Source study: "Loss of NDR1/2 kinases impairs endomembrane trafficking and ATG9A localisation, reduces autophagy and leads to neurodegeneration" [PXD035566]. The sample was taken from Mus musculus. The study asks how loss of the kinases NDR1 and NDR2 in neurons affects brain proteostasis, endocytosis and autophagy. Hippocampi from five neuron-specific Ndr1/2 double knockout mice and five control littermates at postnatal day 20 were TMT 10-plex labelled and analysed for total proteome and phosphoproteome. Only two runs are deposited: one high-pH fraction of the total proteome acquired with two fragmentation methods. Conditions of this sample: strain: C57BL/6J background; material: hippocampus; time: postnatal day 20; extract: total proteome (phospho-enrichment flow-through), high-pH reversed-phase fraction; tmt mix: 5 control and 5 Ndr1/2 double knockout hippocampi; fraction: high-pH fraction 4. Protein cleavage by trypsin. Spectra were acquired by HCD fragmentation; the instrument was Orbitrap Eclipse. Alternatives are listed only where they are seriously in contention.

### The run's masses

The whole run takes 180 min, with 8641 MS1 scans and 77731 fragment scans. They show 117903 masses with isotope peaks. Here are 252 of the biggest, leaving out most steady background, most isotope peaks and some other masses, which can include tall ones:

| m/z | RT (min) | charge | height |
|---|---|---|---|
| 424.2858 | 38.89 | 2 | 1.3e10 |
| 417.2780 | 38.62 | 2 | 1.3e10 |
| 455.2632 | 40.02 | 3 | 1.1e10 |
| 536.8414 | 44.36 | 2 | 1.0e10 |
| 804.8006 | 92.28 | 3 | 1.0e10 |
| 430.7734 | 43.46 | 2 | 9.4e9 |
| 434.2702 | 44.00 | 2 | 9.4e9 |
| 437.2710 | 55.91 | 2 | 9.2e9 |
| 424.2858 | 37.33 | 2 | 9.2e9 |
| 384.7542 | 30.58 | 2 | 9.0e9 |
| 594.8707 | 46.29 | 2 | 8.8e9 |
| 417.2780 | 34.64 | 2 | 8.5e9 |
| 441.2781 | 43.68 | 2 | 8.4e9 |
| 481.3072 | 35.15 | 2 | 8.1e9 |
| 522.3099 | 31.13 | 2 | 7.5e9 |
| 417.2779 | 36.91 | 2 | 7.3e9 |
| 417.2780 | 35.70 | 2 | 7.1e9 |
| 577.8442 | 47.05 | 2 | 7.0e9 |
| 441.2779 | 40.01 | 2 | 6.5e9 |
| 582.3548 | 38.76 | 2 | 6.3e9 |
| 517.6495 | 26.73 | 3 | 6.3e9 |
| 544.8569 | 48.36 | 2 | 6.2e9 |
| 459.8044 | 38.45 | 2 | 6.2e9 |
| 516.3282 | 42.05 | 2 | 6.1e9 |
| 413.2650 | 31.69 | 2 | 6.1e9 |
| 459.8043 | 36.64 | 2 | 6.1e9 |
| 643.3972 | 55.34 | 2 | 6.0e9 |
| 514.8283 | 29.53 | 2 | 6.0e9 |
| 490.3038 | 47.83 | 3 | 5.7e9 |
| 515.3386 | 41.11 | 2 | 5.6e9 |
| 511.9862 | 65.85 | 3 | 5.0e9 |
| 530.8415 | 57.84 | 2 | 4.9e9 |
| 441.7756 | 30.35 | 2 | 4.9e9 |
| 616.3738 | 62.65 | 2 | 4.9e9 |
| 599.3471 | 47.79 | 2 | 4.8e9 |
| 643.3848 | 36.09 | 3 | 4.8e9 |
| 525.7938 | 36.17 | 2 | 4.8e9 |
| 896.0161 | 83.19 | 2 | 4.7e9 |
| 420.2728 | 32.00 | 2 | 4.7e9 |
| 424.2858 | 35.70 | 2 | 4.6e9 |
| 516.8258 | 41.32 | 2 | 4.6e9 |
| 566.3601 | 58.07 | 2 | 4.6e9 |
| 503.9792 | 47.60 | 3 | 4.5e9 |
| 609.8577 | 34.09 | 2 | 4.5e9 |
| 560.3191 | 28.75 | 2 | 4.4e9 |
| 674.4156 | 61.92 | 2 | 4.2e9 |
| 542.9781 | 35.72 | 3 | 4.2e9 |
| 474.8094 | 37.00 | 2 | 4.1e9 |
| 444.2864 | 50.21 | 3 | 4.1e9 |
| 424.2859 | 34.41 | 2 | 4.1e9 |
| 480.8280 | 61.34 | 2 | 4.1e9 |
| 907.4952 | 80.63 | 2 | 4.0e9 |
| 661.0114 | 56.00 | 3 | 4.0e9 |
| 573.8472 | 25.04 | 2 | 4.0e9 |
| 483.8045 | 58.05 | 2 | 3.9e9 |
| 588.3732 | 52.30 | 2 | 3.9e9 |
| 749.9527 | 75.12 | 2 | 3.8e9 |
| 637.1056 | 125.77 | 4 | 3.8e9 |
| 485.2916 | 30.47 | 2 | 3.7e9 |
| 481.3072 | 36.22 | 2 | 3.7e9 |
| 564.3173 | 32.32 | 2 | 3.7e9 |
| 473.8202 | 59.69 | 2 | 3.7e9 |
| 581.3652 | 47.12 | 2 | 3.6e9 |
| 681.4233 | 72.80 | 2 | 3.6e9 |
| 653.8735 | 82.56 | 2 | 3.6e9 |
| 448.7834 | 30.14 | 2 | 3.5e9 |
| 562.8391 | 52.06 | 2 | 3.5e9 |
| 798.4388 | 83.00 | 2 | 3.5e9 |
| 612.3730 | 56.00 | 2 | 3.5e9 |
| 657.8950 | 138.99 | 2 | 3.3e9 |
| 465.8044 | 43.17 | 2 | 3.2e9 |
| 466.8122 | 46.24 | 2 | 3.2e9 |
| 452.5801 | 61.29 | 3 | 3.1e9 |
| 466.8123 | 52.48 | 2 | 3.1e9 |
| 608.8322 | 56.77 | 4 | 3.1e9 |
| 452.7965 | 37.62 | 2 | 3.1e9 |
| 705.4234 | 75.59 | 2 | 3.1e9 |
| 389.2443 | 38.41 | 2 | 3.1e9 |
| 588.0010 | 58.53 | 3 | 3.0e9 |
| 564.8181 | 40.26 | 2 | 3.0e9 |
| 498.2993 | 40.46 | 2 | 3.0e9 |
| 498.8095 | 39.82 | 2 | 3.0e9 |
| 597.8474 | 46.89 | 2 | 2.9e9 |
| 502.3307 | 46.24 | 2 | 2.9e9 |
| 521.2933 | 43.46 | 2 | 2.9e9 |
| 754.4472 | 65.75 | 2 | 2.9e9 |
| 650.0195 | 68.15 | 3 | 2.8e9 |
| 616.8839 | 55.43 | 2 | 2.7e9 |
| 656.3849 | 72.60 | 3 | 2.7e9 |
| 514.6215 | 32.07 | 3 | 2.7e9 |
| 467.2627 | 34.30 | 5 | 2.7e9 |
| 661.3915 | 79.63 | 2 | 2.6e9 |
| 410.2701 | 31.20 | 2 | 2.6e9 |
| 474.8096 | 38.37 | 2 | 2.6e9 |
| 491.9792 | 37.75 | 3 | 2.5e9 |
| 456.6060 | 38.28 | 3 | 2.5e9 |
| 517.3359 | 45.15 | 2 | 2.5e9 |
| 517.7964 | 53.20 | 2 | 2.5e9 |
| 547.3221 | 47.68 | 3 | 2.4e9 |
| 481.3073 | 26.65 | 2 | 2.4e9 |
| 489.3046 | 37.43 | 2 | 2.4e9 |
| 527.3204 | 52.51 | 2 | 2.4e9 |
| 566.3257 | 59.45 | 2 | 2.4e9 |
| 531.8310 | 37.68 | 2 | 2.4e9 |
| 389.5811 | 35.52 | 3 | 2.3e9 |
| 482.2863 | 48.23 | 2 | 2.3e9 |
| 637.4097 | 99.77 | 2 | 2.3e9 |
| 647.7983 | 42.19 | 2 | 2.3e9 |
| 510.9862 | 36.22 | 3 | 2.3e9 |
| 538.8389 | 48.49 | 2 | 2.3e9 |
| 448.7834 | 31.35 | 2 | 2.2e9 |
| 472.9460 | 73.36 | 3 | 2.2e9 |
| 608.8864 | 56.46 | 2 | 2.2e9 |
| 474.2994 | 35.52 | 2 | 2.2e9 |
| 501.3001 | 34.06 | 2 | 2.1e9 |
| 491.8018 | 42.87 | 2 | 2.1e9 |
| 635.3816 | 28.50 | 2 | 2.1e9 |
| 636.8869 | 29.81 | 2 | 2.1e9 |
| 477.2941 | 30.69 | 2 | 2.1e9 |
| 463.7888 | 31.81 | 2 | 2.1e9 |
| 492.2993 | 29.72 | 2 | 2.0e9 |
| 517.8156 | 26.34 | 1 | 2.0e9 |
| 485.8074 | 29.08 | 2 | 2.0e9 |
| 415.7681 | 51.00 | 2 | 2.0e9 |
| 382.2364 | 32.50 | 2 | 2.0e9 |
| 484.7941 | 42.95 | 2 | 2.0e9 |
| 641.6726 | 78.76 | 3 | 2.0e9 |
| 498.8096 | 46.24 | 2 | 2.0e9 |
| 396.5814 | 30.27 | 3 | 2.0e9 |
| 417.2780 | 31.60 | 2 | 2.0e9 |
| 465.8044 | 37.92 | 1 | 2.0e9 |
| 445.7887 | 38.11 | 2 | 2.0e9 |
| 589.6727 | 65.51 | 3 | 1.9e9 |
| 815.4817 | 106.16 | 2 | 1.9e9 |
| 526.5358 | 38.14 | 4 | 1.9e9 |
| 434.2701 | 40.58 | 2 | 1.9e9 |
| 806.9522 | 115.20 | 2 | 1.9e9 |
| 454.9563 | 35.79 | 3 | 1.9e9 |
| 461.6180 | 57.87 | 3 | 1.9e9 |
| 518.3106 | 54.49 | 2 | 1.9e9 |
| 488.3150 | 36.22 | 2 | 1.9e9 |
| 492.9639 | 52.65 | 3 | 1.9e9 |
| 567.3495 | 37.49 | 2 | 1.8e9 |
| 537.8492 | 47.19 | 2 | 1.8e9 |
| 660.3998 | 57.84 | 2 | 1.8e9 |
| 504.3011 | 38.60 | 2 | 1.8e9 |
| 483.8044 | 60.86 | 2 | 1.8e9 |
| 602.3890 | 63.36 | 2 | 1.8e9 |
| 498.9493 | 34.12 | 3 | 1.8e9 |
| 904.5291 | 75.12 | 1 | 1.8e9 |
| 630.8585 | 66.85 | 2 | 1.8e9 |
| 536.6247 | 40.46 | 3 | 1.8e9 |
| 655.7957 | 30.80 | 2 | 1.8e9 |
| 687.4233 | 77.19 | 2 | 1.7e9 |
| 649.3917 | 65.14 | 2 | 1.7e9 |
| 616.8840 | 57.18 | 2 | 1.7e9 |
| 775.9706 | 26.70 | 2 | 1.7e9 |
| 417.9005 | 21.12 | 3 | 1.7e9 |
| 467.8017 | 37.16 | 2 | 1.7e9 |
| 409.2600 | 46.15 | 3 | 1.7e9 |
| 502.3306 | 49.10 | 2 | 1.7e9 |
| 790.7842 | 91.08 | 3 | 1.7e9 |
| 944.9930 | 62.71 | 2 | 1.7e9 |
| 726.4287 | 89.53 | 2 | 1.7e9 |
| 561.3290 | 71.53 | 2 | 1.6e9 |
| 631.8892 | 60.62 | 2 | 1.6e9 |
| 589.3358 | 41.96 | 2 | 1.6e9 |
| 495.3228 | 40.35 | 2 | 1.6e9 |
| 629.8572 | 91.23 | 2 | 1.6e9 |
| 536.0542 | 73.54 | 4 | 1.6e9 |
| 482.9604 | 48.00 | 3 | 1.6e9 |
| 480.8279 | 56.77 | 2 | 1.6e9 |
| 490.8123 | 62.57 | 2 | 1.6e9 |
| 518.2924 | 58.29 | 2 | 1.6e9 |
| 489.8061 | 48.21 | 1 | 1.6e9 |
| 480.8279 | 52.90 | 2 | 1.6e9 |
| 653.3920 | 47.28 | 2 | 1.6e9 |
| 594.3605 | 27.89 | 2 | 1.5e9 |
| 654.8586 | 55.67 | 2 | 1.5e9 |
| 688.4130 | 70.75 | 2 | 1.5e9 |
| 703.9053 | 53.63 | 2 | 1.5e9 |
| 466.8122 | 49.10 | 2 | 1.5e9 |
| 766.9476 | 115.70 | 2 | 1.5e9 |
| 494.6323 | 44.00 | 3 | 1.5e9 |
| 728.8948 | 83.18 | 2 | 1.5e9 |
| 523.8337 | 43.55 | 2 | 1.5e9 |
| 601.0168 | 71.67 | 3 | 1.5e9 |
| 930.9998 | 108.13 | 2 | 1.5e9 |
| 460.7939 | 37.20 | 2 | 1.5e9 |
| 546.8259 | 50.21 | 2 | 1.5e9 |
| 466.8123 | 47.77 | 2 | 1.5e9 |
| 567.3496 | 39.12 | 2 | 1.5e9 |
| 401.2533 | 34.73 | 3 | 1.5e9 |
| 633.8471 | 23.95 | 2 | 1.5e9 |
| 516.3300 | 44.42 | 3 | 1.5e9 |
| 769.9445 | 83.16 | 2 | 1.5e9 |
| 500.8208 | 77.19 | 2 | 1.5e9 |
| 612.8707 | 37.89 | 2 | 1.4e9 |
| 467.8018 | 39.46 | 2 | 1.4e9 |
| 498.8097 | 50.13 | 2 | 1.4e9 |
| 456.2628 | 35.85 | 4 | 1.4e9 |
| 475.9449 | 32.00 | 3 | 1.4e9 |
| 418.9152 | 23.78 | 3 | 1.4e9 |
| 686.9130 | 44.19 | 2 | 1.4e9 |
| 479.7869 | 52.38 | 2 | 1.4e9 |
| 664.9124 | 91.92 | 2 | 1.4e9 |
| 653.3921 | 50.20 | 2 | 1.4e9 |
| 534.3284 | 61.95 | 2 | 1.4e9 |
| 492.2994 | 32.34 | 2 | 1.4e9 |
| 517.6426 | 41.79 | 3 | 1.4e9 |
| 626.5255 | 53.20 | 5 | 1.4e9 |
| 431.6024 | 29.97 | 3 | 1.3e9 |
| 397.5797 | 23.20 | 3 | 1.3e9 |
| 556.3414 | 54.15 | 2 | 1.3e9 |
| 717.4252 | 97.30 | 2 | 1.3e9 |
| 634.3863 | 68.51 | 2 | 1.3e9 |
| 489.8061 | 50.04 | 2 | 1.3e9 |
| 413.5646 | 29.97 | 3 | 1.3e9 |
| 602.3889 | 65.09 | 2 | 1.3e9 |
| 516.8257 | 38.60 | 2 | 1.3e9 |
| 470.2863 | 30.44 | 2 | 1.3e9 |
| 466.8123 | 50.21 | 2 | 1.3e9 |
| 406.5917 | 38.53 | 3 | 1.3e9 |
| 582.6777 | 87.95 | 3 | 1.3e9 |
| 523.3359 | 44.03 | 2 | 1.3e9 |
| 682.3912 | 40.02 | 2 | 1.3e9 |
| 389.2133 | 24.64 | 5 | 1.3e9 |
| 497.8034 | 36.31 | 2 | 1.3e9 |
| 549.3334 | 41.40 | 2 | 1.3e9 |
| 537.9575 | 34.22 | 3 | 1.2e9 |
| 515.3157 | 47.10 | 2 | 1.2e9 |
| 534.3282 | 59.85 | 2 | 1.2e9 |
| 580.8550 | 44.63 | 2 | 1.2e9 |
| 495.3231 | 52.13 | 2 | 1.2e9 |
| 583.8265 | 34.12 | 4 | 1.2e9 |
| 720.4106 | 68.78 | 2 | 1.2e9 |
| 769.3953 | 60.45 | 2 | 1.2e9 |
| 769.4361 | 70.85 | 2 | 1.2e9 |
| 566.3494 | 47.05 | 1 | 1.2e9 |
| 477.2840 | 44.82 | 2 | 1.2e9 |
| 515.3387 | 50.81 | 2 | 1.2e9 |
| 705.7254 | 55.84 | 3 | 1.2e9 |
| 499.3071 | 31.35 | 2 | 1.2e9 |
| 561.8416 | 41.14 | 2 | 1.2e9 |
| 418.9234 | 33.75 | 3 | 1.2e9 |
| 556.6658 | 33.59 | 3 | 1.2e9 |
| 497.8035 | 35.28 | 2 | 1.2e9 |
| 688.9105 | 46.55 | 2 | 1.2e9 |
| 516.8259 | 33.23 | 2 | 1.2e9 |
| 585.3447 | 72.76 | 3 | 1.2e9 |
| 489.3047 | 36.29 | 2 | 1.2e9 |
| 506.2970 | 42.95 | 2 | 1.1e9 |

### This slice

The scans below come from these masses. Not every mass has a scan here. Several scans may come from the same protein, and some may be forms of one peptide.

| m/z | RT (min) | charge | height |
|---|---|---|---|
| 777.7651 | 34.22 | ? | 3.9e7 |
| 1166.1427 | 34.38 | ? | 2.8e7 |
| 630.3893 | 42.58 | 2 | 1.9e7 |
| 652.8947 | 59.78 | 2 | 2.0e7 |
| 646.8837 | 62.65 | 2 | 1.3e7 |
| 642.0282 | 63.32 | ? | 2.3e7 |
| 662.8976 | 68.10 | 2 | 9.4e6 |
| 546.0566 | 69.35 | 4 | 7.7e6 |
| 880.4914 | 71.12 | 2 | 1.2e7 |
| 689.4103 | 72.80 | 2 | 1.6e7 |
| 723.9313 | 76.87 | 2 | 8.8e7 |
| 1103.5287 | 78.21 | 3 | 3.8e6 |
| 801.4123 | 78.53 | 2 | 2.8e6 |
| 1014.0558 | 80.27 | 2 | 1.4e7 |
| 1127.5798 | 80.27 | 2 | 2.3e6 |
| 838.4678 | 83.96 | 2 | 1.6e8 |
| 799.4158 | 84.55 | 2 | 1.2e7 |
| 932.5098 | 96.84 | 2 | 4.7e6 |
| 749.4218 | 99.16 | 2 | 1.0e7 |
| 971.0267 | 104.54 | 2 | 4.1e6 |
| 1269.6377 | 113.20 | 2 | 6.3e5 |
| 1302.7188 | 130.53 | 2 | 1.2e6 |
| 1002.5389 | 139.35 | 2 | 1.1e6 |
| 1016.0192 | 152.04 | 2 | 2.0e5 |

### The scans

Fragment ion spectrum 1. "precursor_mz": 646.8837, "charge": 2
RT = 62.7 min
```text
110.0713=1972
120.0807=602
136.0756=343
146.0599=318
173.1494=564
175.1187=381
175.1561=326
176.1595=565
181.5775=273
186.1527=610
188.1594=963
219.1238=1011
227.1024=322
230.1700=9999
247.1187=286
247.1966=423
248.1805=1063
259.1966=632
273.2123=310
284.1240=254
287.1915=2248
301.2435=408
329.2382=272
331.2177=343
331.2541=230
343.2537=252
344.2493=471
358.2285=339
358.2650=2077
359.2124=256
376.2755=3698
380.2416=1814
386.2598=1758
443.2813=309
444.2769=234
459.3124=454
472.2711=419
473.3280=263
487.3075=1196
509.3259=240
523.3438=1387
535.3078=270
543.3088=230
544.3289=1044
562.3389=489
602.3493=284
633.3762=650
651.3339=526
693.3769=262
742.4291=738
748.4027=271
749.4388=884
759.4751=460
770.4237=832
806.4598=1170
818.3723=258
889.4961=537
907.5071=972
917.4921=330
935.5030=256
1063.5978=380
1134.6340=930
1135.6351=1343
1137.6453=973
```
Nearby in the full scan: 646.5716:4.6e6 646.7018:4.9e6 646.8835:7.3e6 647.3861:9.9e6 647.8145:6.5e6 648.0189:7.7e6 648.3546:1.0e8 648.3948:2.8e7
Candidate sequences:
* (tmt)-GVTGPEFK(tmt) [very high]
Assignments:
376.2755	y1
523.3438	y2
749.4388	y4
806.4598	y5
907.5071	y6
287.1915	b1
386.2598	b2
487.3075	b3
544.3289	b4
770.4237	b6
917.4921	b7
889.4961	y6-18
259.1966	a1
358.2650	a2
459.3124	a3
742.4291	a6
284.1240	internal GPE
120.0807	imm. F
230.1700	intact tag

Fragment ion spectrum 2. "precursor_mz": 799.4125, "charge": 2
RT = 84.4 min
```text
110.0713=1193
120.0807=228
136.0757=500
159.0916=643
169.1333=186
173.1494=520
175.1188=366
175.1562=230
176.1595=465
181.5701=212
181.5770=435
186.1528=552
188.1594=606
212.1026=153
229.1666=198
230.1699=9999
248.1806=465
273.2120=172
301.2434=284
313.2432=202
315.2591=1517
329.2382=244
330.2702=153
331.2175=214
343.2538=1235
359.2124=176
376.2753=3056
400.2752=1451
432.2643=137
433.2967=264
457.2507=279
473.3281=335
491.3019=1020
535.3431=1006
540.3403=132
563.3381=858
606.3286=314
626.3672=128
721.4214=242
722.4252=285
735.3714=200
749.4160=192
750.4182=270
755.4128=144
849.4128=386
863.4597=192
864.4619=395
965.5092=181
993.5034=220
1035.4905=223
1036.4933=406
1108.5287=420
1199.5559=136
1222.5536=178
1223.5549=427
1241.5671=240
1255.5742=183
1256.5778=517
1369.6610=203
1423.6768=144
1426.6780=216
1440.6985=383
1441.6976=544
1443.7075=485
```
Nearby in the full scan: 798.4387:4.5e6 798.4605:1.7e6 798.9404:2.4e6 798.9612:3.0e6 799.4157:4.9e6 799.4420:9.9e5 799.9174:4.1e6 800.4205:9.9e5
Candidate sequences:
* (tmt)-IGYWNEDDK(tmt) [very high]
Assignments:
376.2753	y1
491.3019	y2
606.3286	y3
735.3714	y4
849.4128	y5
1035.4905	y6
1255.5742	y8
343.2538	b1
400.2752	b2
563.3381	b3
749.4160	b4
863.4597	b5
1222.5536	b8
315.2591	a1
535.3431	a3
721.4214	a4
136.0757	imm. Y
159.0916	imm. W
230.1699	intact tag

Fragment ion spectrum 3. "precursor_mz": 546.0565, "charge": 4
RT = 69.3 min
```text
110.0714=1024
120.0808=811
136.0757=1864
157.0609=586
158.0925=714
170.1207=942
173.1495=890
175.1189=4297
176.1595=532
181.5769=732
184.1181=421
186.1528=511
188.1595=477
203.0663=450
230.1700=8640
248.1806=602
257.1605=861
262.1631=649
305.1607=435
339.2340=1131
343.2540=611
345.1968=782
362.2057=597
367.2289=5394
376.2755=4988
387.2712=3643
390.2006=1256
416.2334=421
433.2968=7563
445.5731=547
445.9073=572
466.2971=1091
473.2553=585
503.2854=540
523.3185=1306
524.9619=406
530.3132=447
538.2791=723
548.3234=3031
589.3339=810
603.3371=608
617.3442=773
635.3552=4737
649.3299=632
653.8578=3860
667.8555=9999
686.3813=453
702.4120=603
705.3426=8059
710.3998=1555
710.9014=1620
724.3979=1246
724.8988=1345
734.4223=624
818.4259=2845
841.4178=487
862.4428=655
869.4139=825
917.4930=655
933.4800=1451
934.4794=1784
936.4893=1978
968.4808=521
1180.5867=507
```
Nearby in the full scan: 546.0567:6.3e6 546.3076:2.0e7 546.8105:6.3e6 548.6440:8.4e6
Candidate sequences:
* (tmt)-HVGYSYRLEIVSDGK(tmt) [very high]
Assignments:
376.2755	y1
433.2968	y2
548.3234	y3
635.3552	y4
734.4223	y5
367.2289	b1
184.1181	b1^2
466.2971	b2
523.3185	b3
262.1631	b3^2
686.3813	b4
603.3371	b8^2
667.8555	b9^2
445.5731	b9^3
724.3979	b10^2
530.3132	y3-18
617.3442	y4-18
538.2791	b7-17^2
339.2340	a1
203.0663	internal SD
110.0714	imm. H
136.0757	imm. Y
230.1700	intact tag
445.9073	b9^3 13C
724.8988	b10^2 13C
Probable co-eluting peptide: (tmt)-C(cam)LSDIVR [z=2] - y1 175.1189, y3 387.2712, b2 503.2854, y5 589.3339, y6 702.4120, b4 705.3426, b5 818.4259, b6 917.4930

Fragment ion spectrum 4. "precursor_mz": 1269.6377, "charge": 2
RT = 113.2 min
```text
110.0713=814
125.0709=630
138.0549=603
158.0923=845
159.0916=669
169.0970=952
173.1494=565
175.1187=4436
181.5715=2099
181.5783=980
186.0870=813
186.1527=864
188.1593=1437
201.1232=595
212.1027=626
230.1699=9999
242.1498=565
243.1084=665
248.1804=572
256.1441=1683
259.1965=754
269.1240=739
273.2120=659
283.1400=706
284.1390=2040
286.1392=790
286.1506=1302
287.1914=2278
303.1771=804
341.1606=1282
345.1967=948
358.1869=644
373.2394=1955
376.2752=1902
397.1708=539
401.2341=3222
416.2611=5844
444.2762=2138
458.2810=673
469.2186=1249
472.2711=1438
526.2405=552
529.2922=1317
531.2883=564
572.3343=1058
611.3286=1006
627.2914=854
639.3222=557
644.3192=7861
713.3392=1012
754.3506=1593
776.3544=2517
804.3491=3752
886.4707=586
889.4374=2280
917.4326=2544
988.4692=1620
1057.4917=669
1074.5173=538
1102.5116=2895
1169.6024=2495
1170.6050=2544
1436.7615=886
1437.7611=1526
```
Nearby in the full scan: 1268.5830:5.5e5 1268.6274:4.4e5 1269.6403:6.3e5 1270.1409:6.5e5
Candidate sequences:
* (tmt)-GNAGDC(cam)LANPAVPWGQGIDIQR [very high]
Assignments:
175.1187	y1
303.1771	y2
416.2611	y3
531.2883	y4
886.4707	y8
1169.6024	y10
1436.7615	y13
287.1914	b1
401.2341	b2
472.2711	b3
529.2922	b4
644.3192	b5
804.3491	b6
917.4326	b7
988.4692	b8
1102.5116	b9
158.0923	y1-17
286.1506	y2-17
627.2914	b5-17
259.1965	a1
373.2394	a2
444.2762	a3
776.3544	a6
889.4374	a7
1074.5173	a9
169.0970	internal PA
186.0870	internal NA
212.1027	internal NP
242.1498	internal IQ
243.1084	internal NAG
256.1441	internal PW-28
283.1400	internal ANP
284.1390	internal PW
286.1392	internal GID
341.1606	internal PWG
469.2186	internal PWGQ
526.2405	internal PWGQG
639.3222	internal PWGQGI
159.0916	imm. W
230.1699	intact tag
1170.6050	y10 13C
1437.7611	y13 13C

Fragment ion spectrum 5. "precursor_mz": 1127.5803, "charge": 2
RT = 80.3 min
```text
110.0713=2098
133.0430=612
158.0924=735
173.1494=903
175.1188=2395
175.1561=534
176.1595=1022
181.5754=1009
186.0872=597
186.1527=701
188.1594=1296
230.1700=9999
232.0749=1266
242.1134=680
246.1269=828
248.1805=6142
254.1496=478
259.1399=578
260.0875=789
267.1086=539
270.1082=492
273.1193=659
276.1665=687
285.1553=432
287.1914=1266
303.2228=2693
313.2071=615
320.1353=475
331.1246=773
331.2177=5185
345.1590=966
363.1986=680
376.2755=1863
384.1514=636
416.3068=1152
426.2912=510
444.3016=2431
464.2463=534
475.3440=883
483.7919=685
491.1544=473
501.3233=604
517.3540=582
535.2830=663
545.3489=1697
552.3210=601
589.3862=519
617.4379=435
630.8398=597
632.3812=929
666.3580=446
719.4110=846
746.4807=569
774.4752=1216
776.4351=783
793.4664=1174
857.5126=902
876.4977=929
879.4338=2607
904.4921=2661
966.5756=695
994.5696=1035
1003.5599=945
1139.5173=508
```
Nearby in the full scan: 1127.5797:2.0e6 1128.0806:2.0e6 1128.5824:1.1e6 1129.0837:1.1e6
Candidate sequences:
* (tmt)-TLTSSGQVISGDAC(cam)IATSTR [very high]
Assignments:
175.1188	y1
276.1665	y2
363.1986	y3
464.2463	y4
535.2830	y5
879.4338	y8
331.2177	b1
444.3016	b2
545.3489	b3
632.3812	b4
719.4110	b5
776.4351	b6
904.4921	b7
1003.5599	b8
158.0924	y1-17
259.1399	y2-17
426.2912	b2-18
303.2228	a1
416.3068	a2
517.3540	a3
876.4977	a7
260.0875	internal SGD
273.1193	internal SGQ
285.1553	internal GQV
331.1246	internal SGDA
345.1590	internal AC(cam)I
133.0430	imm. C(cam)
230.1700	intact tag

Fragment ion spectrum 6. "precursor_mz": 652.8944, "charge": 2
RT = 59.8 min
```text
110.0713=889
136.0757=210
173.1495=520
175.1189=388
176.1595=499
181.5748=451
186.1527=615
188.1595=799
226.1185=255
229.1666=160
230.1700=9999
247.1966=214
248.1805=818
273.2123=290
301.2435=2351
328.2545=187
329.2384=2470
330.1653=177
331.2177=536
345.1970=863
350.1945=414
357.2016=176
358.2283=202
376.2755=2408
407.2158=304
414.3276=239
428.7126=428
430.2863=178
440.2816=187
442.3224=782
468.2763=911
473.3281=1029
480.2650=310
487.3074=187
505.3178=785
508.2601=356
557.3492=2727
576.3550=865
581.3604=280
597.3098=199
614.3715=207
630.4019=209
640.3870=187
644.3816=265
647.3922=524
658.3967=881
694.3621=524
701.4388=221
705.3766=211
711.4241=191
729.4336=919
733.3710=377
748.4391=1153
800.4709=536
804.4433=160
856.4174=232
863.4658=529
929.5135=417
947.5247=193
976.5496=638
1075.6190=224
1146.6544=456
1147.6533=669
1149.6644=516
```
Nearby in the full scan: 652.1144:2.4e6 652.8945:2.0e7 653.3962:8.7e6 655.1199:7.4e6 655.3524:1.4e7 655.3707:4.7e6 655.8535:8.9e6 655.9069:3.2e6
Candidate sequences:
* (tmt)-VLDTAAEK(tmt) [very high]
Assignments:
376.2755	y1
505.3178	y2
576.3550	y3
647.3922	y4
748.4391	y5
863.4658	y6
976.5496	y7
329.2384	b1
442.3224	b2
557.3492	b3
658.3967	b4
729.4336	b5
800.4709	b6
929.5135	b7
487.3074	y2-18
480.2650	y7-17^2
640.3870	b4-18
711.4241	b5-18
301.2435	a1
414.3276	a2
630.4019	a4
701.4388	a5
644.3816	parent-17^2
330.1653	internal LDT
230.1700	intact tag

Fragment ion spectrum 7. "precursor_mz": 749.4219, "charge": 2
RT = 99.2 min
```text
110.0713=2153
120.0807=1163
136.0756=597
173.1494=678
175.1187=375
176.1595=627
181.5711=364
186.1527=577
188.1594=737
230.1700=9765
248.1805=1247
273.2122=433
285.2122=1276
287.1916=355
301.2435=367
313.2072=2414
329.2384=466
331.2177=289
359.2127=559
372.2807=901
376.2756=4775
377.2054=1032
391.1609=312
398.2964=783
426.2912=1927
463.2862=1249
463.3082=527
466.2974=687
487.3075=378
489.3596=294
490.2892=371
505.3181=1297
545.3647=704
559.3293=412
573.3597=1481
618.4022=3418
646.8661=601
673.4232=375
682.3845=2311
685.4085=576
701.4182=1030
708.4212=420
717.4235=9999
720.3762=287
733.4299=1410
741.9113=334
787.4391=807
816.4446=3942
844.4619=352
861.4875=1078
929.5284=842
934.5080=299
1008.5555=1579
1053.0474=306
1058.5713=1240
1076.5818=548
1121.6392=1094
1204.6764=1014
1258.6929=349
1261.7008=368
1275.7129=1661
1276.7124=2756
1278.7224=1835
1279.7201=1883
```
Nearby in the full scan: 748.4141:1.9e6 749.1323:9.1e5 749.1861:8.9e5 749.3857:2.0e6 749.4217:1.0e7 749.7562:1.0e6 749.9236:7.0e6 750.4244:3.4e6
Candidate sequences:
* (tmt)-M(ox)LFQDLEK(tmt) [very high]
Assignments:
376.2756	y1
505.3181	y2
618.4022	y3
733.4299	y4
861.4875	y5
1008.5555	y6
1121.6392	y7
377.2054	b1
490.2892	b2
487.3075	y2-18
844.4619	y5-17
426.2912	b2-64
573.3597	b3-64
701.4182	b4-64
816.4446	b5-64
929.5284	b6-64
1058.5713	b7-64
717.4235	parent-64^2
391.1609	internal FQD
120.0807	imm. F
230.1700	intact tag

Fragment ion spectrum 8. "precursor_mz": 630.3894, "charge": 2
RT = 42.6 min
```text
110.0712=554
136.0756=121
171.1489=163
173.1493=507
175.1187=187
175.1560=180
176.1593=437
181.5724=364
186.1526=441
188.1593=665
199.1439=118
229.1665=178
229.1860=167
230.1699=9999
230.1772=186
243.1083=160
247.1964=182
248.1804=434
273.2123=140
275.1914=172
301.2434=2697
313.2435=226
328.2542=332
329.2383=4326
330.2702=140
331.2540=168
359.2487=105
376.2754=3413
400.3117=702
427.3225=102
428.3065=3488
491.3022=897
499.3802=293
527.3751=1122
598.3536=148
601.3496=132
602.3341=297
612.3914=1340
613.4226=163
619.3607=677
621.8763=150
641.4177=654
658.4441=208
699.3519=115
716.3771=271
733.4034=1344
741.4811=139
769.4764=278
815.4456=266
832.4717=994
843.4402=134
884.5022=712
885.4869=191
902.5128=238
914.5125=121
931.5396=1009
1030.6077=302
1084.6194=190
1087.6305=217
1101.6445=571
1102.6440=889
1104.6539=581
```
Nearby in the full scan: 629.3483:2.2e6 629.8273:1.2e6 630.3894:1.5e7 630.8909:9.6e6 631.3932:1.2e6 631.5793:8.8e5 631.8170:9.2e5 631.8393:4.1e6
Candidate sequences:
* (tmt)-VVVNQDK(tmt) [very high]
Assignments:
376.2754	y1
491.3022	y2
619.3607	y3
733.4034	y4
832.4717	y5
931.5396	y6
329.2383	b1
428.3065	b2
527.3751	b3
641.4177	b4
769.4764	b5
884.5022	b6
359.2487	y1-17
601.3496	y3-18
602.3341	y3-17
716.3771	y4-17
815.4456	y5-17
914.5125	y6-17
301.2434	a1
400.3117	a2
499.3802	a3
613.4226	a4
741.4811	a5
621.8763	parent-17^2
171.1489	internal VV-28
199.1439	internal VV
243.1083	internal NQ
230.1699	intact tag

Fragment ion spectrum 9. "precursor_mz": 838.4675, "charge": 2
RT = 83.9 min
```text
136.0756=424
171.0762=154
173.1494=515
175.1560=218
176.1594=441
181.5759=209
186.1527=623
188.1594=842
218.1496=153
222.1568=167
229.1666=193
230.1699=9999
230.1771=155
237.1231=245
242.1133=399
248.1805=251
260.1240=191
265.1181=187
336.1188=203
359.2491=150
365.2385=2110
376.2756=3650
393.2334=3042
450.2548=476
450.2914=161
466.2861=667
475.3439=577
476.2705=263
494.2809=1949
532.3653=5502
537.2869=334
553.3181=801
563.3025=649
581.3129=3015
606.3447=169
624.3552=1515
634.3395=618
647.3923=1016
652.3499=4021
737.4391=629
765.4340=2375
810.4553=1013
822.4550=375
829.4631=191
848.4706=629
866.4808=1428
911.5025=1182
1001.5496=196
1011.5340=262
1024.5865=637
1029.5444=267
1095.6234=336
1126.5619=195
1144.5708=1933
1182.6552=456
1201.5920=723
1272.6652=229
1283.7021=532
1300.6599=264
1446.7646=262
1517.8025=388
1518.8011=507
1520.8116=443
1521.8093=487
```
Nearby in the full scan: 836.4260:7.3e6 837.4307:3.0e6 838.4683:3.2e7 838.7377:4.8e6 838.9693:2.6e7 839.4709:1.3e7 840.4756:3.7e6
Candidate sequences:
* (tmt)-YTSALTYDGVK(tmt) [very high]
Assignments:
376.2756	y1
475.3439	y2
532.3653	y3
647.3923	y4
810.4553	y5
911.5025	y6
1024.5865	y7
1095.6234	y8
1182.6552	y9
1283.7021	y10
393.2334	b1
494.2809	b2
581.3129	b3
652.3499	b4
765.4340	b5
866.4808	b6
1029.5444	b7
1144.5708	b8
1201.5920	b9
1300.6599	b10
359.2491	y1-17
476.2705	b2-18
563.3025	b3-18
634.3395	b4-18
848.4706	b6-18
1011.5340	b7-18
1126.5619	b8-18
365.2385	a1
466.2861	a2
553.3181	a3
624.3552	a4
737.4391	a5
1001.5496	a7
1272.6652	a10
829.4631	parent-18^2
237.1231	internal TY-28
242.1133	internal TSA-18
260.1240	internal TSA
265.1181	internal TY
336.1188	internal YDG
136.0756	imm. Y
230.1699	intact tag

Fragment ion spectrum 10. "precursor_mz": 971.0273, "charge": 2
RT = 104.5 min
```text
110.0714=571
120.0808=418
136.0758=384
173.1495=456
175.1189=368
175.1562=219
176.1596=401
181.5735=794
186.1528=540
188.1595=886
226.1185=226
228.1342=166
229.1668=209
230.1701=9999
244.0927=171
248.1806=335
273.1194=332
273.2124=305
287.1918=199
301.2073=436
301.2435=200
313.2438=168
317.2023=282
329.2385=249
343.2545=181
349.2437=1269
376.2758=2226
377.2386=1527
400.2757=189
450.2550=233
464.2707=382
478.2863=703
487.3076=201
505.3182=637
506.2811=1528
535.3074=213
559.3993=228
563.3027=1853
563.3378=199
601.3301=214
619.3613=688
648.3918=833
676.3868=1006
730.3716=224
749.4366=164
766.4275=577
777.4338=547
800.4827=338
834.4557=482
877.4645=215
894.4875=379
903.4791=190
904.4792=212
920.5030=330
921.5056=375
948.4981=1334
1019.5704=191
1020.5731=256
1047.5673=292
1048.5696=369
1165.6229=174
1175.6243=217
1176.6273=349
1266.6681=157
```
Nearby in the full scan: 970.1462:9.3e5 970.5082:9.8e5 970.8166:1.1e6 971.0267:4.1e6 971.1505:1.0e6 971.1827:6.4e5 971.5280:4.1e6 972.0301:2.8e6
Candidate sequences:
* (tmt)-FEGLTGNVQFNEK(tmt) [very high]
Assignments:
376.2758	y1
505.3182	y2
619.3613	y3
766.4275	y4
894.4875	y5
377.2386	b1
506.2811	b2
563.3027	b3
676.3868	b4
777.4338	b5
834.4557	b6
948.4981	b7
1047.5673	b8
1175.6243	b9
487.3076	y2-18
877.4645	y5-17
349.2437	a1
478.2863	a2
535.3074	a3
648.3918	a4
749.4366	a5
920.5030	a7
1019.5704	a8
228.1342	internal VQ
244.0927	internal NE
273.1194	internal TGN
120.0808	imm. F
230.1701	intact tag
921.5056	a7 13C
1048.5696	b8 13C

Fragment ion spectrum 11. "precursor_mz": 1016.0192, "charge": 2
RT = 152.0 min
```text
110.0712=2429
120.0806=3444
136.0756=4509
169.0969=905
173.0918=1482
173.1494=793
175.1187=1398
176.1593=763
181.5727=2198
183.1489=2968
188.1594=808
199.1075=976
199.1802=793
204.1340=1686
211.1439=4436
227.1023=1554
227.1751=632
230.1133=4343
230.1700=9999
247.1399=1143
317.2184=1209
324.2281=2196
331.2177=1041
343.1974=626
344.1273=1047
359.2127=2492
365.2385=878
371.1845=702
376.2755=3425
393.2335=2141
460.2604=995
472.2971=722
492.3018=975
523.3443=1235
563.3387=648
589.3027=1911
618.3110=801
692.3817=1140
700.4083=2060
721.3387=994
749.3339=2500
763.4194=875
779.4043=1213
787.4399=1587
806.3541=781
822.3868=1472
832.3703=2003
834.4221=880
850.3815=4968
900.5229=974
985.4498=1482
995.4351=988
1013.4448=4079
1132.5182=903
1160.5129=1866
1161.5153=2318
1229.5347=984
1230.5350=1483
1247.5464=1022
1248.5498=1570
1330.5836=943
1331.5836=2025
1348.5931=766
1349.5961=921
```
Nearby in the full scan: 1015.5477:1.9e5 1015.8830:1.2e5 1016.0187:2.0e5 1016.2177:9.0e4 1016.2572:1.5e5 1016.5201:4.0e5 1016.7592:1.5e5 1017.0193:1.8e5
Candidate sequences: unidentified

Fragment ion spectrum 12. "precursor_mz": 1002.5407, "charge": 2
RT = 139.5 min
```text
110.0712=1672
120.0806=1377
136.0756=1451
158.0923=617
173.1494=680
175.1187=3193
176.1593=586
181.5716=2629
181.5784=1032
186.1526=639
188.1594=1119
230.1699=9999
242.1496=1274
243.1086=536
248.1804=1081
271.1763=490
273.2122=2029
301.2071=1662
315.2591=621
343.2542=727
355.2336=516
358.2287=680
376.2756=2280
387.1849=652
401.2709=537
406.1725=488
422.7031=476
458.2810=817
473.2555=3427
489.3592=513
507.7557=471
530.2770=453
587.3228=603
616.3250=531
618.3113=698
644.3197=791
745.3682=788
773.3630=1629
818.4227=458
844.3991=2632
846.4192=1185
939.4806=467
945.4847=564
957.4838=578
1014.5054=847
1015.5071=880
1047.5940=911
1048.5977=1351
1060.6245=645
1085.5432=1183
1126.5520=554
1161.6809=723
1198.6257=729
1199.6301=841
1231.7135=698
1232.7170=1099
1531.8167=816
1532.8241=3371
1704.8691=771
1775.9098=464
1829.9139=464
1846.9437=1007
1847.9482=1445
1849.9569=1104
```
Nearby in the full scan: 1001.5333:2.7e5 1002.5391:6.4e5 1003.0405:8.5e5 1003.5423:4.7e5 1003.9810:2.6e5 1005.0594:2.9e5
Candidate sequences:
* (tmt)-AGDGNEAIGALIQNYIR [very high]
Assignments:
175.1187	y1
1047.5940	y9
1231.7135	y11
1531.8167	y14
301.2071	b1
358.2287	b2
473.2555	b3
530.2770	b4
644.3197	b5
773.3630	b6
844.3991	b7
957.4838	b8
1014.5054	b9
1085.5432	b10
1198.6257	b11
158.0923	y1-17
271.1763	y2-17
939.4806	b8-18
273.2122	a1
616.3250	a5
745.3682	a6
242.1496	internal AIG
355.2336	internal LIQ
406.1725	internal QNY
136.0756	imm. Y
230.1699	intact tag
1015.5071	b9 13C
1199.6301	b11 13C

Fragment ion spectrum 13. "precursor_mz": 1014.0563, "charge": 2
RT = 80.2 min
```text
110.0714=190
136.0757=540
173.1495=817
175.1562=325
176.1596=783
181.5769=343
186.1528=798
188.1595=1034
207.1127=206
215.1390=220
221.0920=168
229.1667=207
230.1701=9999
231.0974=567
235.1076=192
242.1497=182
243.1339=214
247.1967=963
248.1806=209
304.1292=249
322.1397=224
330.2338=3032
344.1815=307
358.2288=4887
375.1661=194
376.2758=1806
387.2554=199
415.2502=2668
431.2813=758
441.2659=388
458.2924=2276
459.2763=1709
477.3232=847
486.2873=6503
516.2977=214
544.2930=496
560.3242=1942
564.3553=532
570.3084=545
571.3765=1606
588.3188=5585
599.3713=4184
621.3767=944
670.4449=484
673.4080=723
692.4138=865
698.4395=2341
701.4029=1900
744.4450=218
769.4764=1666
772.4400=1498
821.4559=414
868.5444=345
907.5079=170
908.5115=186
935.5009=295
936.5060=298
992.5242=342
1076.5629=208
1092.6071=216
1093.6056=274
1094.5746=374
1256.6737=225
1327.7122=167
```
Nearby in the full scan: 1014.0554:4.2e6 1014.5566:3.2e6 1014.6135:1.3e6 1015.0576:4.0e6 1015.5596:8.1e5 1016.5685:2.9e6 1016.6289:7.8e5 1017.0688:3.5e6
Candidate sequences:
* (tmt)-QTEIAYGTLEAGSTK(tmt) [very high]
Assignments:
376.2758	y1
477.3232	y2
564.3553	y3
621.3767	y4
692.4138	y5
821.4559	y6
1092.6071	y9
358.2288	b1
459.2763	b2
588.3188	b3
701.4029	b4
772.4400	b5
935.5009	b6
992.5242	b7
441.2659	b2-18
570.3084	b3-18
330.2338	a1
431.2813	a2
560.3242	a3
673.4080	a4
744.4450	a5
907.5079	a6
304.1292	internal YGT-18
322.1397	internal YGT
344.1815	internal TEI
136.0757	imm. Y
230.1701	intact tag
908.5115	a6 13C
936.5060	b6 13C
1093.6056	y9 13C

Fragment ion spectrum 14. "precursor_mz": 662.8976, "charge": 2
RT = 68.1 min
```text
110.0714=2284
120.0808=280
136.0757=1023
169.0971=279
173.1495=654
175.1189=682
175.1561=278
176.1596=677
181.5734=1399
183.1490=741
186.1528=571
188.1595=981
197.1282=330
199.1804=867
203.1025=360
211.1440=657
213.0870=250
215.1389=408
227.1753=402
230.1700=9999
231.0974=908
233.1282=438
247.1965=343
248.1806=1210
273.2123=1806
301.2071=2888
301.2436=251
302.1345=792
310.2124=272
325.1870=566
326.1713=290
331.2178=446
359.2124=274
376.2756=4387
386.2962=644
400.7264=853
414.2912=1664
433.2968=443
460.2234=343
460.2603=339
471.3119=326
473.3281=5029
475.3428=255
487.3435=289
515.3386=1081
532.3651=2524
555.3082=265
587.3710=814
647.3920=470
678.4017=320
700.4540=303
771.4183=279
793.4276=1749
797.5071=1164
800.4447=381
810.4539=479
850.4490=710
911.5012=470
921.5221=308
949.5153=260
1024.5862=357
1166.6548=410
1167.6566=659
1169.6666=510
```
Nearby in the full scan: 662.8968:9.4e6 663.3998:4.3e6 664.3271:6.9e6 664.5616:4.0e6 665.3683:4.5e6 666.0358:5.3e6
Relative to scan 9, this peptide measures about 351.14 Da lighter. The peaks in common include that scan's y1, y2, y3, y4, y5, y6 and y7. Shifted by that mass: that scan's b4 to 301.2071 (b1 here), b5 to 414.2912 (b2 here), b6 to 515.3386 (b3 here), b7 to 678.4017 (b4 here), b8 to 793.4276 (b5 here).
Candidate sequences:
* (tmt)-ALTYDGVK(tmt) [very high]
Assignments:
376.2756	y1
475.3428	y2
532.3651	y3
647.3920	y4
810.4539	y5
911.5012	y6
1024.5862	y7
301.2071	b1
414.2912	b2
515.3386	b3
678.4017	b4
793.4276	b5
850.4490	b6
949.5153	b7
273.2123	a1
386.2962	a2
487.3435	a3
921.5221	a7
136.0757	imm. Y
230.1700	intact tag

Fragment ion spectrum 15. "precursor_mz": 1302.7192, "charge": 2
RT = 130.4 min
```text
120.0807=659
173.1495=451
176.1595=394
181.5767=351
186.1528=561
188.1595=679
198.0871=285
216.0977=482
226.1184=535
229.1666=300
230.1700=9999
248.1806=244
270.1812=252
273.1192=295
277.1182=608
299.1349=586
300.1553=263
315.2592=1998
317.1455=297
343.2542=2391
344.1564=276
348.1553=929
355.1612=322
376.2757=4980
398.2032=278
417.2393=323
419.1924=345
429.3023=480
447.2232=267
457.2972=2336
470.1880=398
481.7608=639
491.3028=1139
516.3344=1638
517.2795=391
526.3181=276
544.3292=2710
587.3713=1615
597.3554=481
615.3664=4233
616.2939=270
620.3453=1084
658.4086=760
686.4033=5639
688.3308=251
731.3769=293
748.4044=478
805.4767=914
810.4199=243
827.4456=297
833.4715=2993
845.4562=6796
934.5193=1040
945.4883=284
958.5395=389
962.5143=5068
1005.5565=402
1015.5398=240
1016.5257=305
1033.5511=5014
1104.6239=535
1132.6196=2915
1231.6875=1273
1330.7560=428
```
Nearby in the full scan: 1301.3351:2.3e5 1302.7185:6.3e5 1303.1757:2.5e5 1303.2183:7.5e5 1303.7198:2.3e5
Candidate sequences:
* (tmt)-INSAAFEAVVVTNTIPQEDK(tmt) [very high]
Assignments:
376.2757	y1
491.3028	y2
620.3453	y3
748.4044	y4
845.4562	y5
958.5395	y6
343.2542	b1
457.2972	b2
544.3292	b3
615.3664	b4
686.4033	b5
833.4715	b6
962.5143	b7
1033.5511	b8
1132.6196	b9
1231.6875	b10
1330.7560	b11
731.3769	y4-17
827.4456	y5-18
526.3181	b3-18
597.3554	b4-18
945.4883	b7-17
1015.5398	b8-18
1016.5257	b8-17
315.2592	a1
429.3023	a2
516.3344	a3
587.3713	a4
658.4086	a5
805.4767	a6
934.5193	a7
1005.5565	a8
1104.6239	a9
198.0871	internal TN-18
216.0977	internal TN
226.1184	internal PQ
270.1812	internal AVV
273.1192	internal NSA
277.1182	internal FE
299.1349	internal TNT-18
300.1553	internal EAV
317.1455	internal TNT
344.1564	internal NSAA
348.1553	internal AFE
355.1612	internal PQE
419.1924	internal AAFE
447.2232	internal FEAV
470.1880	internal PQED
120.0807	imm. F
230.1700	intact tag

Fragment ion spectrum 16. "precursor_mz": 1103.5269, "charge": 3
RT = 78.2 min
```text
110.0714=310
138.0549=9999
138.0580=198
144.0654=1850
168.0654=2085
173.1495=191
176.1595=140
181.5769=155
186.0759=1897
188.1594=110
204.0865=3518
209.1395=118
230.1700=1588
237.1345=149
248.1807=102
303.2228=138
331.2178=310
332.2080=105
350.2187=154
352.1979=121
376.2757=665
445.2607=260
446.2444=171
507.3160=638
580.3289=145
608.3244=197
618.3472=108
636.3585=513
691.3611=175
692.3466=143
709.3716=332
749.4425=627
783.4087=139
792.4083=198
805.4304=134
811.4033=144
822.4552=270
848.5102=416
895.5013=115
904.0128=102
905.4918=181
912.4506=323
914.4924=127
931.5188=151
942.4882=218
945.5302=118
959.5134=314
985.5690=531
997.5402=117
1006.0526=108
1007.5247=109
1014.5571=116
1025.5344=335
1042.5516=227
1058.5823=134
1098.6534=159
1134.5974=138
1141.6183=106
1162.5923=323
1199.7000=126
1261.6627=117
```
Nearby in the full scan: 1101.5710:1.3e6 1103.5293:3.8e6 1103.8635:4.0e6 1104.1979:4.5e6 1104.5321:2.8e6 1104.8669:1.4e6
Candidate sequences:
* (tmt)-TN(HexNAc5Hex3)YTLHVIEMK(tmt) [high]
Assignments:
376.2757	y1
507.3160	y2
636.3585	y3
749.4425	y4
848.5102	y5
985.5690	y6
1098.6534	y7
1199.7000	y8
331.2178	b1
445.2607	b2
608.3244	b3
709.3716	b4
822.4552	b5
959.5134	b6
1058.5823	b7
618.3472	y3-18
691.3611	b4-18
692.3466	b4-17
805.4304	b5-17
942.4882	b6-17
303.2228	a1
580.3289	a3
931.5188	a6
138.0549	ox HexNAc fragment
144.0654	ox HexNAc fragment
168.0654	ox HexNAc-2H2O
186.0759	ox HexNAc-H2O
204.0865	ox HexNAc
792.4083	Y3^3
904.0128	Y0^2
209.1395	internal HV-28
237.1345	internal HV
350.2187	internal LHV
352.1979	internal TLH
110.0714	imm. H
230.1700	intact tag

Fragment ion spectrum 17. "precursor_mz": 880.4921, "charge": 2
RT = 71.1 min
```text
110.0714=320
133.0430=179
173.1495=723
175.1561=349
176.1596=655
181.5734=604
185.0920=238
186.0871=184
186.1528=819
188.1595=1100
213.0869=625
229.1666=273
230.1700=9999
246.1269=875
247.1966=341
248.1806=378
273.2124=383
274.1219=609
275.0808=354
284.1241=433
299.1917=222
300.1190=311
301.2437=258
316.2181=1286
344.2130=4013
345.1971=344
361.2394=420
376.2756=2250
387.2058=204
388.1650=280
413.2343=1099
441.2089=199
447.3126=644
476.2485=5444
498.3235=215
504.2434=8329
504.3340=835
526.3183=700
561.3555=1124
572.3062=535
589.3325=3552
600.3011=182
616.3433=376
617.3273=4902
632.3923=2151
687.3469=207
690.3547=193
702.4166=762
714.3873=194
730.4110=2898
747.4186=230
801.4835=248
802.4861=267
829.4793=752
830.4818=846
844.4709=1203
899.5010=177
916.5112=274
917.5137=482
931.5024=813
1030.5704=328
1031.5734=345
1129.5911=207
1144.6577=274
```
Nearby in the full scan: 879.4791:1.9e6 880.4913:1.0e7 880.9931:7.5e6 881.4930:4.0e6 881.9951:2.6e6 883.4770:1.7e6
Candidate sequences:
* (tmt)-NC(cam)IIVSPDAGGAK(tmt) [very high]
Assignments:
376.2756	y1
447.3126	y2
504.3340	y3
561.3555	y4
632.3923	y5
747.4186	y6
844.4709	y7
931.5024	y8
1030.5704	y9
344.2130	b1
504.2434	b2
617.3273	b3
730.4110	b4
829.4793	b5
916.5112	b6
600.3011	b3-17
316.2181	a1
476.2485	a2
589.3325	a3
702.4166	a4
801.4835	a5
185.0920	internal SP
186.0871	internal AGG
213.0869	internal PD
246.1269	internal C(cam)I-28
274.1219	internal C(cam)I
284.1241	internal PDA
300.1190	internal SPD
387.2058	internal C(cam)II
133.0430	imm. C(cam)
230.1700	intact tag
1031.5734	y9 13C

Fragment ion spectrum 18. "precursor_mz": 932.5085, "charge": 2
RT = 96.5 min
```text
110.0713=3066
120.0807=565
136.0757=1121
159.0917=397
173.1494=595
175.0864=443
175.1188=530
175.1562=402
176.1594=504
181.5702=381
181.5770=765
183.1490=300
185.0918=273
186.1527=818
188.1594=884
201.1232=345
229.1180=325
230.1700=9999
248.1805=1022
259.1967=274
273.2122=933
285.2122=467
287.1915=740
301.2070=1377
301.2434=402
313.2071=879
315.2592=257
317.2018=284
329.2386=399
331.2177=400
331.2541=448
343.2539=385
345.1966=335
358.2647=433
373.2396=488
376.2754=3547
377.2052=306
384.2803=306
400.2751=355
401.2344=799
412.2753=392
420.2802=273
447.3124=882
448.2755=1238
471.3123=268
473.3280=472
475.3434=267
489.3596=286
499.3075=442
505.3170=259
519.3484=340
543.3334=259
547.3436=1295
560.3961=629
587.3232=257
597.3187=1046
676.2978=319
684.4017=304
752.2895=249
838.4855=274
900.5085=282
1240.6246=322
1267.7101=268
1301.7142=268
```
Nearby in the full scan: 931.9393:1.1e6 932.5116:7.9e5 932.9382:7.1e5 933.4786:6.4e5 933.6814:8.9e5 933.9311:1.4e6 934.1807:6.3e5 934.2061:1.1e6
Candidate sequences:
* (tmt)-M(ox)VSPIESAEDLAK(tmt) [moderate]
Assignments:
376.2754	y1
447.3124	y2
560.3961	y3
1301.7142	y10
377.2052	b1
358.2647	y1-18
412.2753	b2-64
499.3075	b3-64
838.4855	b6-64
1240.6246	b10-64
448.2755	a2
900.5085	parent-64^2
230.1700	intact tag

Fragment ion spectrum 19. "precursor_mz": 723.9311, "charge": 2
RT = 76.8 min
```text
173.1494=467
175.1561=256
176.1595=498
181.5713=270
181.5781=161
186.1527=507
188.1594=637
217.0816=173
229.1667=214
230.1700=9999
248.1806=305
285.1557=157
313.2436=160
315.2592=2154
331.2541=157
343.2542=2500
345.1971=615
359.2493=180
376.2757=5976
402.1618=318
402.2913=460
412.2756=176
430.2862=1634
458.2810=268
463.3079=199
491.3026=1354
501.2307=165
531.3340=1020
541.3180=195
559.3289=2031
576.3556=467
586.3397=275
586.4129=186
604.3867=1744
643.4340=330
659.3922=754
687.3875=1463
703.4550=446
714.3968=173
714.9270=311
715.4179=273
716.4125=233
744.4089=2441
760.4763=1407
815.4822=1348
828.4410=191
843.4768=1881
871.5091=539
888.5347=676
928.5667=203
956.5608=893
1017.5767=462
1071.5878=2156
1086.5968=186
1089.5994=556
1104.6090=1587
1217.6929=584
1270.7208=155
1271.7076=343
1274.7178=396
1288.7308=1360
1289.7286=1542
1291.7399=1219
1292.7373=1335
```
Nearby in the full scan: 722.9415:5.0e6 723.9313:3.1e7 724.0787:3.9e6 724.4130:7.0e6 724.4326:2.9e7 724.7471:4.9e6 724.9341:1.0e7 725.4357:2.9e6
Candidate sequences:
* (tmt)-LSEQGVLDK(tmt) [very high]
Assignments:
376.2757	y1
491.3026	y2
604.3867	y3
703.4550	y4
760.4763	y5
888.5347	y6
1017.5767	y7
1104.6090	y8
343.2542	b1
430.2862	b2
559.3289	b3
687.3875	b4
744.4089	b5
843.4768	b6
956.5608	b7
1071.5878	b8
359.2493	y1-17
871.5091	y6-17
1086.5968	y8-18
412.2756	b2-18
541.3180	b3-18
315.2592	a1
402.2913	a2
531.3340	a3
659.3922	a4
716.4125	a5
815.4822	a6
928.5667	a7
714.9270	parent-18^2
715.4179	parent-17^2
217.0816	internal SE
285.1557	internal QGV
402.1618	internal SEQG
230.1700	intact tag
Probable co-eluting peptide: (tmt)-DLQQNSEVDRLGPLK(tmt) [z=3] - b2 458.2810, b3 586.3397, y3 586.4129, y4 643.4340, b4 714.3968, b5 828.4410

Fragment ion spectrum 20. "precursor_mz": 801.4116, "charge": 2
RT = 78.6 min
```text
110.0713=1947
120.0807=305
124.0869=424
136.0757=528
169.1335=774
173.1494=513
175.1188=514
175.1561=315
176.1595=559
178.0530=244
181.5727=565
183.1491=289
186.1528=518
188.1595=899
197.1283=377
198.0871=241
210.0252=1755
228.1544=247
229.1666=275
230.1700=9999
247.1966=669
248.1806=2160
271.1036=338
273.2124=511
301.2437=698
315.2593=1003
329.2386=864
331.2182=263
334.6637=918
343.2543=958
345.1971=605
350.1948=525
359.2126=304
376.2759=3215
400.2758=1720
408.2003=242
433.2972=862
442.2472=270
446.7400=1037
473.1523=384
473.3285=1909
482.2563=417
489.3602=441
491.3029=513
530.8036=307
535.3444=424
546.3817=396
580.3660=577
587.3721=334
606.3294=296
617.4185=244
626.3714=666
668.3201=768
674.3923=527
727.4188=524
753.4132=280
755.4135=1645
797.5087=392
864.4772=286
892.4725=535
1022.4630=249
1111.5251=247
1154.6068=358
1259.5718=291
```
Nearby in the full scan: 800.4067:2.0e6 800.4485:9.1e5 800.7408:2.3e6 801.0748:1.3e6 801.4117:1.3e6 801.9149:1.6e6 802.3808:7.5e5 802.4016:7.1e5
Against scan 2, the neutral mass is about 4.00 Da heavier. Recurring here: scan 2's b1, b2, y1, y2 and y3. Moved by the same mass: that scan's b4 to 753.4132, y8 to 1259.5718.
Candidate sequences:
* (tmt)-IGYW(kyn)NEDDK(tmt) [high]
Assignments:
376.2759	y1
491.3029	y2
606.3294	y3
1259.5718	y8
343.2543	b1
400.2758	b2
753.4132	b4
1111.5251	b7
1022.4630	y6-17
315.2593	a1
535.3444	a3
136.0757	imm. Y
230.1700	intact tag

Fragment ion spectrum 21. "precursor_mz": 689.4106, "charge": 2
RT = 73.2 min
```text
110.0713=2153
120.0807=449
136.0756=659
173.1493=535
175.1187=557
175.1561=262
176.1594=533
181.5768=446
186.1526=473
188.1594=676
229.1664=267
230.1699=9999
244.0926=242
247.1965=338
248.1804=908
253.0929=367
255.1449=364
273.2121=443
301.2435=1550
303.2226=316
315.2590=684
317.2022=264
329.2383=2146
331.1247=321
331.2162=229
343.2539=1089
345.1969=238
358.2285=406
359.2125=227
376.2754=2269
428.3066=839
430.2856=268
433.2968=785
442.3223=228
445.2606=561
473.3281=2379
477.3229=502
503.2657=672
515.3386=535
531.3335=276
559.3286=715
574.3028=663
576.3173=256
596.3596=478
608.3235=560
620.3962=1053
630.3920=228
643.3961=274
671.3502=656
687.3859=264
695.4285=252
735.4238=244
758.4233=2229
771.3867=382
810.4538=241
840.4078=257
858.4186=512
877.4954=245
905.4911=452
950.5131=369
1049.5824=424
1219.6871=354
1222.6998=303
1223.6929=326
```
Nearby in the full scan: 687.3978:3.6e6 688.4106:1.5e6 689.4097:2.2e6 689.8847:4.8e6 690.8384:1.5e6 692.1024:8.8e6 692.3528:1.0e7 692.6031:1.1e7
Candidate sequences:
* (tmt)-VVSQDFPK(tmt) [very high]
Assignments:
376.2754	y1
473.3281	y2
620.3962	y3
735.4238	y4
950.5131	y6
1049.5824	y7
329.2383	b1
428.3066	b2
515.3386	b3
643.3961	b4
758.4233	b5
905.4911	b6
359.2125	y4-18^2
301.2435	a1
877.4954	a6
331.1247	internal SQD
120.0807	imm. F
230.1699	intact tag

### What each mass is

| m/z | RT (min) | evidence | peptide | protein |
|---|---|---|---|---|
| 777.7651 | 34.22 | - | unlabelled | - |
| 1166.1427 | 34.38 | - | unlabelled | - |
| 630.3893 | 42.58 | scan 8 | (tmt)-VVVNQDK(tmt) | Kif21b |
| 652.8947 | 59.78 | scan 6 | (tmt)-VLDTAAEK(tmt) | Gria1 |
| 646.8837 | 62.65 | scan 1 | (tmt)-GVTGPEFK(tmt) | Kif21b |
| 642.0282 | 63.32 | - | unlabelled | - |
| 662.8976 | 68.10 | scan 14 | (tmt)-ALTYDGVK(tmt) | Gria1 |
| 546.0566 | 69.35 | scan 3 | (tmt)-HVGYSYRLEIVSDGK(tmt) | Gria1 |
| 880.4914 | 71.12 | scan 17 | (tmt)-NC(cam)IIVSPDAGGAK(tmt) | Prps2 |
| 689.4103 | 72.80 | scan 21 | (tmt)-VVSQDFPK(tmt) | Gria1 |
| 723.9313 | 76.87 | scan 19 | (tmt)-LSEQGVLDK(tmt) | Gria1 (or a close relative) |
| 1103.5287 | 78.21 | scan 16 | (tmt)-TN(HexNAc5Hex3)YTLHVIEMK(tmt) | Gria1 |
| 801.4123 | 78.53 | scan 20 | (tmt)-IGYW(kyn)NEDDK(tmt) | Gria1 |
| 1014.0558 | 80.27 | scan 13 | (tmt)-QTEIAYGTLEAGSTK(tmt) | Gria1 |
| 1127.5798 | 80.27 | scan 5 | (tmt)-TLTSSGQVISGDAC(cam)IATSTR | Kif21b |
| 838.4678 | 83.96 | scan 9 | (tmt)-YTSALTYDGVK(tmt) | Gria1 |
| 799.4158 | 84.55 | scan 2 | (tmt)-IGYWNEDDK(tmt) | Gria1 |
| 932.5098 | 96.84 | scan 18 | (tmt)-M(ox)VSPIESAEDLAK(tmt) (uncertain) | Gria1 (or a close relative), if the peptide is right |
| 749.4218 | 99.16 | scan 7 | (tmt)-M(ox)LFQDLEK(tmt) | Gria1 |
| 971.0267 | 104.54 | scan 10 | (tmt)-FEGLTGNVQFNEK(tmt) | Gria1 |
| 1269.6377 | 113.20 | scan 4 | (tmt)-GNAGDC(cam)LANPAVPWGQGIDIQR | Gria1 |
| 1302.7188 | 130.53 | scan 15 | (tmt)-INSAAFEAVVVTNTIPQEDK(tmt) | Prps2 |
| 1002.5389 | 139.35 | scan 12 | (tmt)-AGDGNEAIGALIQNYIR | Kif21b |
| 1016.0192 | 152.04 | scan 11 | unlabelled | - |

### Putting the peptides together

- Scans 1, 5, 8 and 12: 4 peptides of Kinesin-like protein KIF21B (Kif21b, Q9QXL1). These scans cover residues 135-142, 375-381, 468-484 and 1387-1406 of its 1668 residues.
- Scans 2, 3, 4, 6, 7, 9, 10, 13, 14, 16, 19, 20 and 21: 12 peptides of Glutamate receptor 1 (Gria1, P23818). These scans cover residues 161-168, 187-194, 288-298, 318-339, 346-358, 362-372, 379-387, 449-463, 656-670, 767-775 and 879-886 of its 907 residues. 1 of the peptides could also come from a close relative. Scan 18 may belong here too.
- Scans 15 and 17: 2 peptides of Ribose-phosphate pyrophosphokinase 2 (Prps2, Q9CS42). These scans cover residues 164-176 and 261-280 of its 318 residues.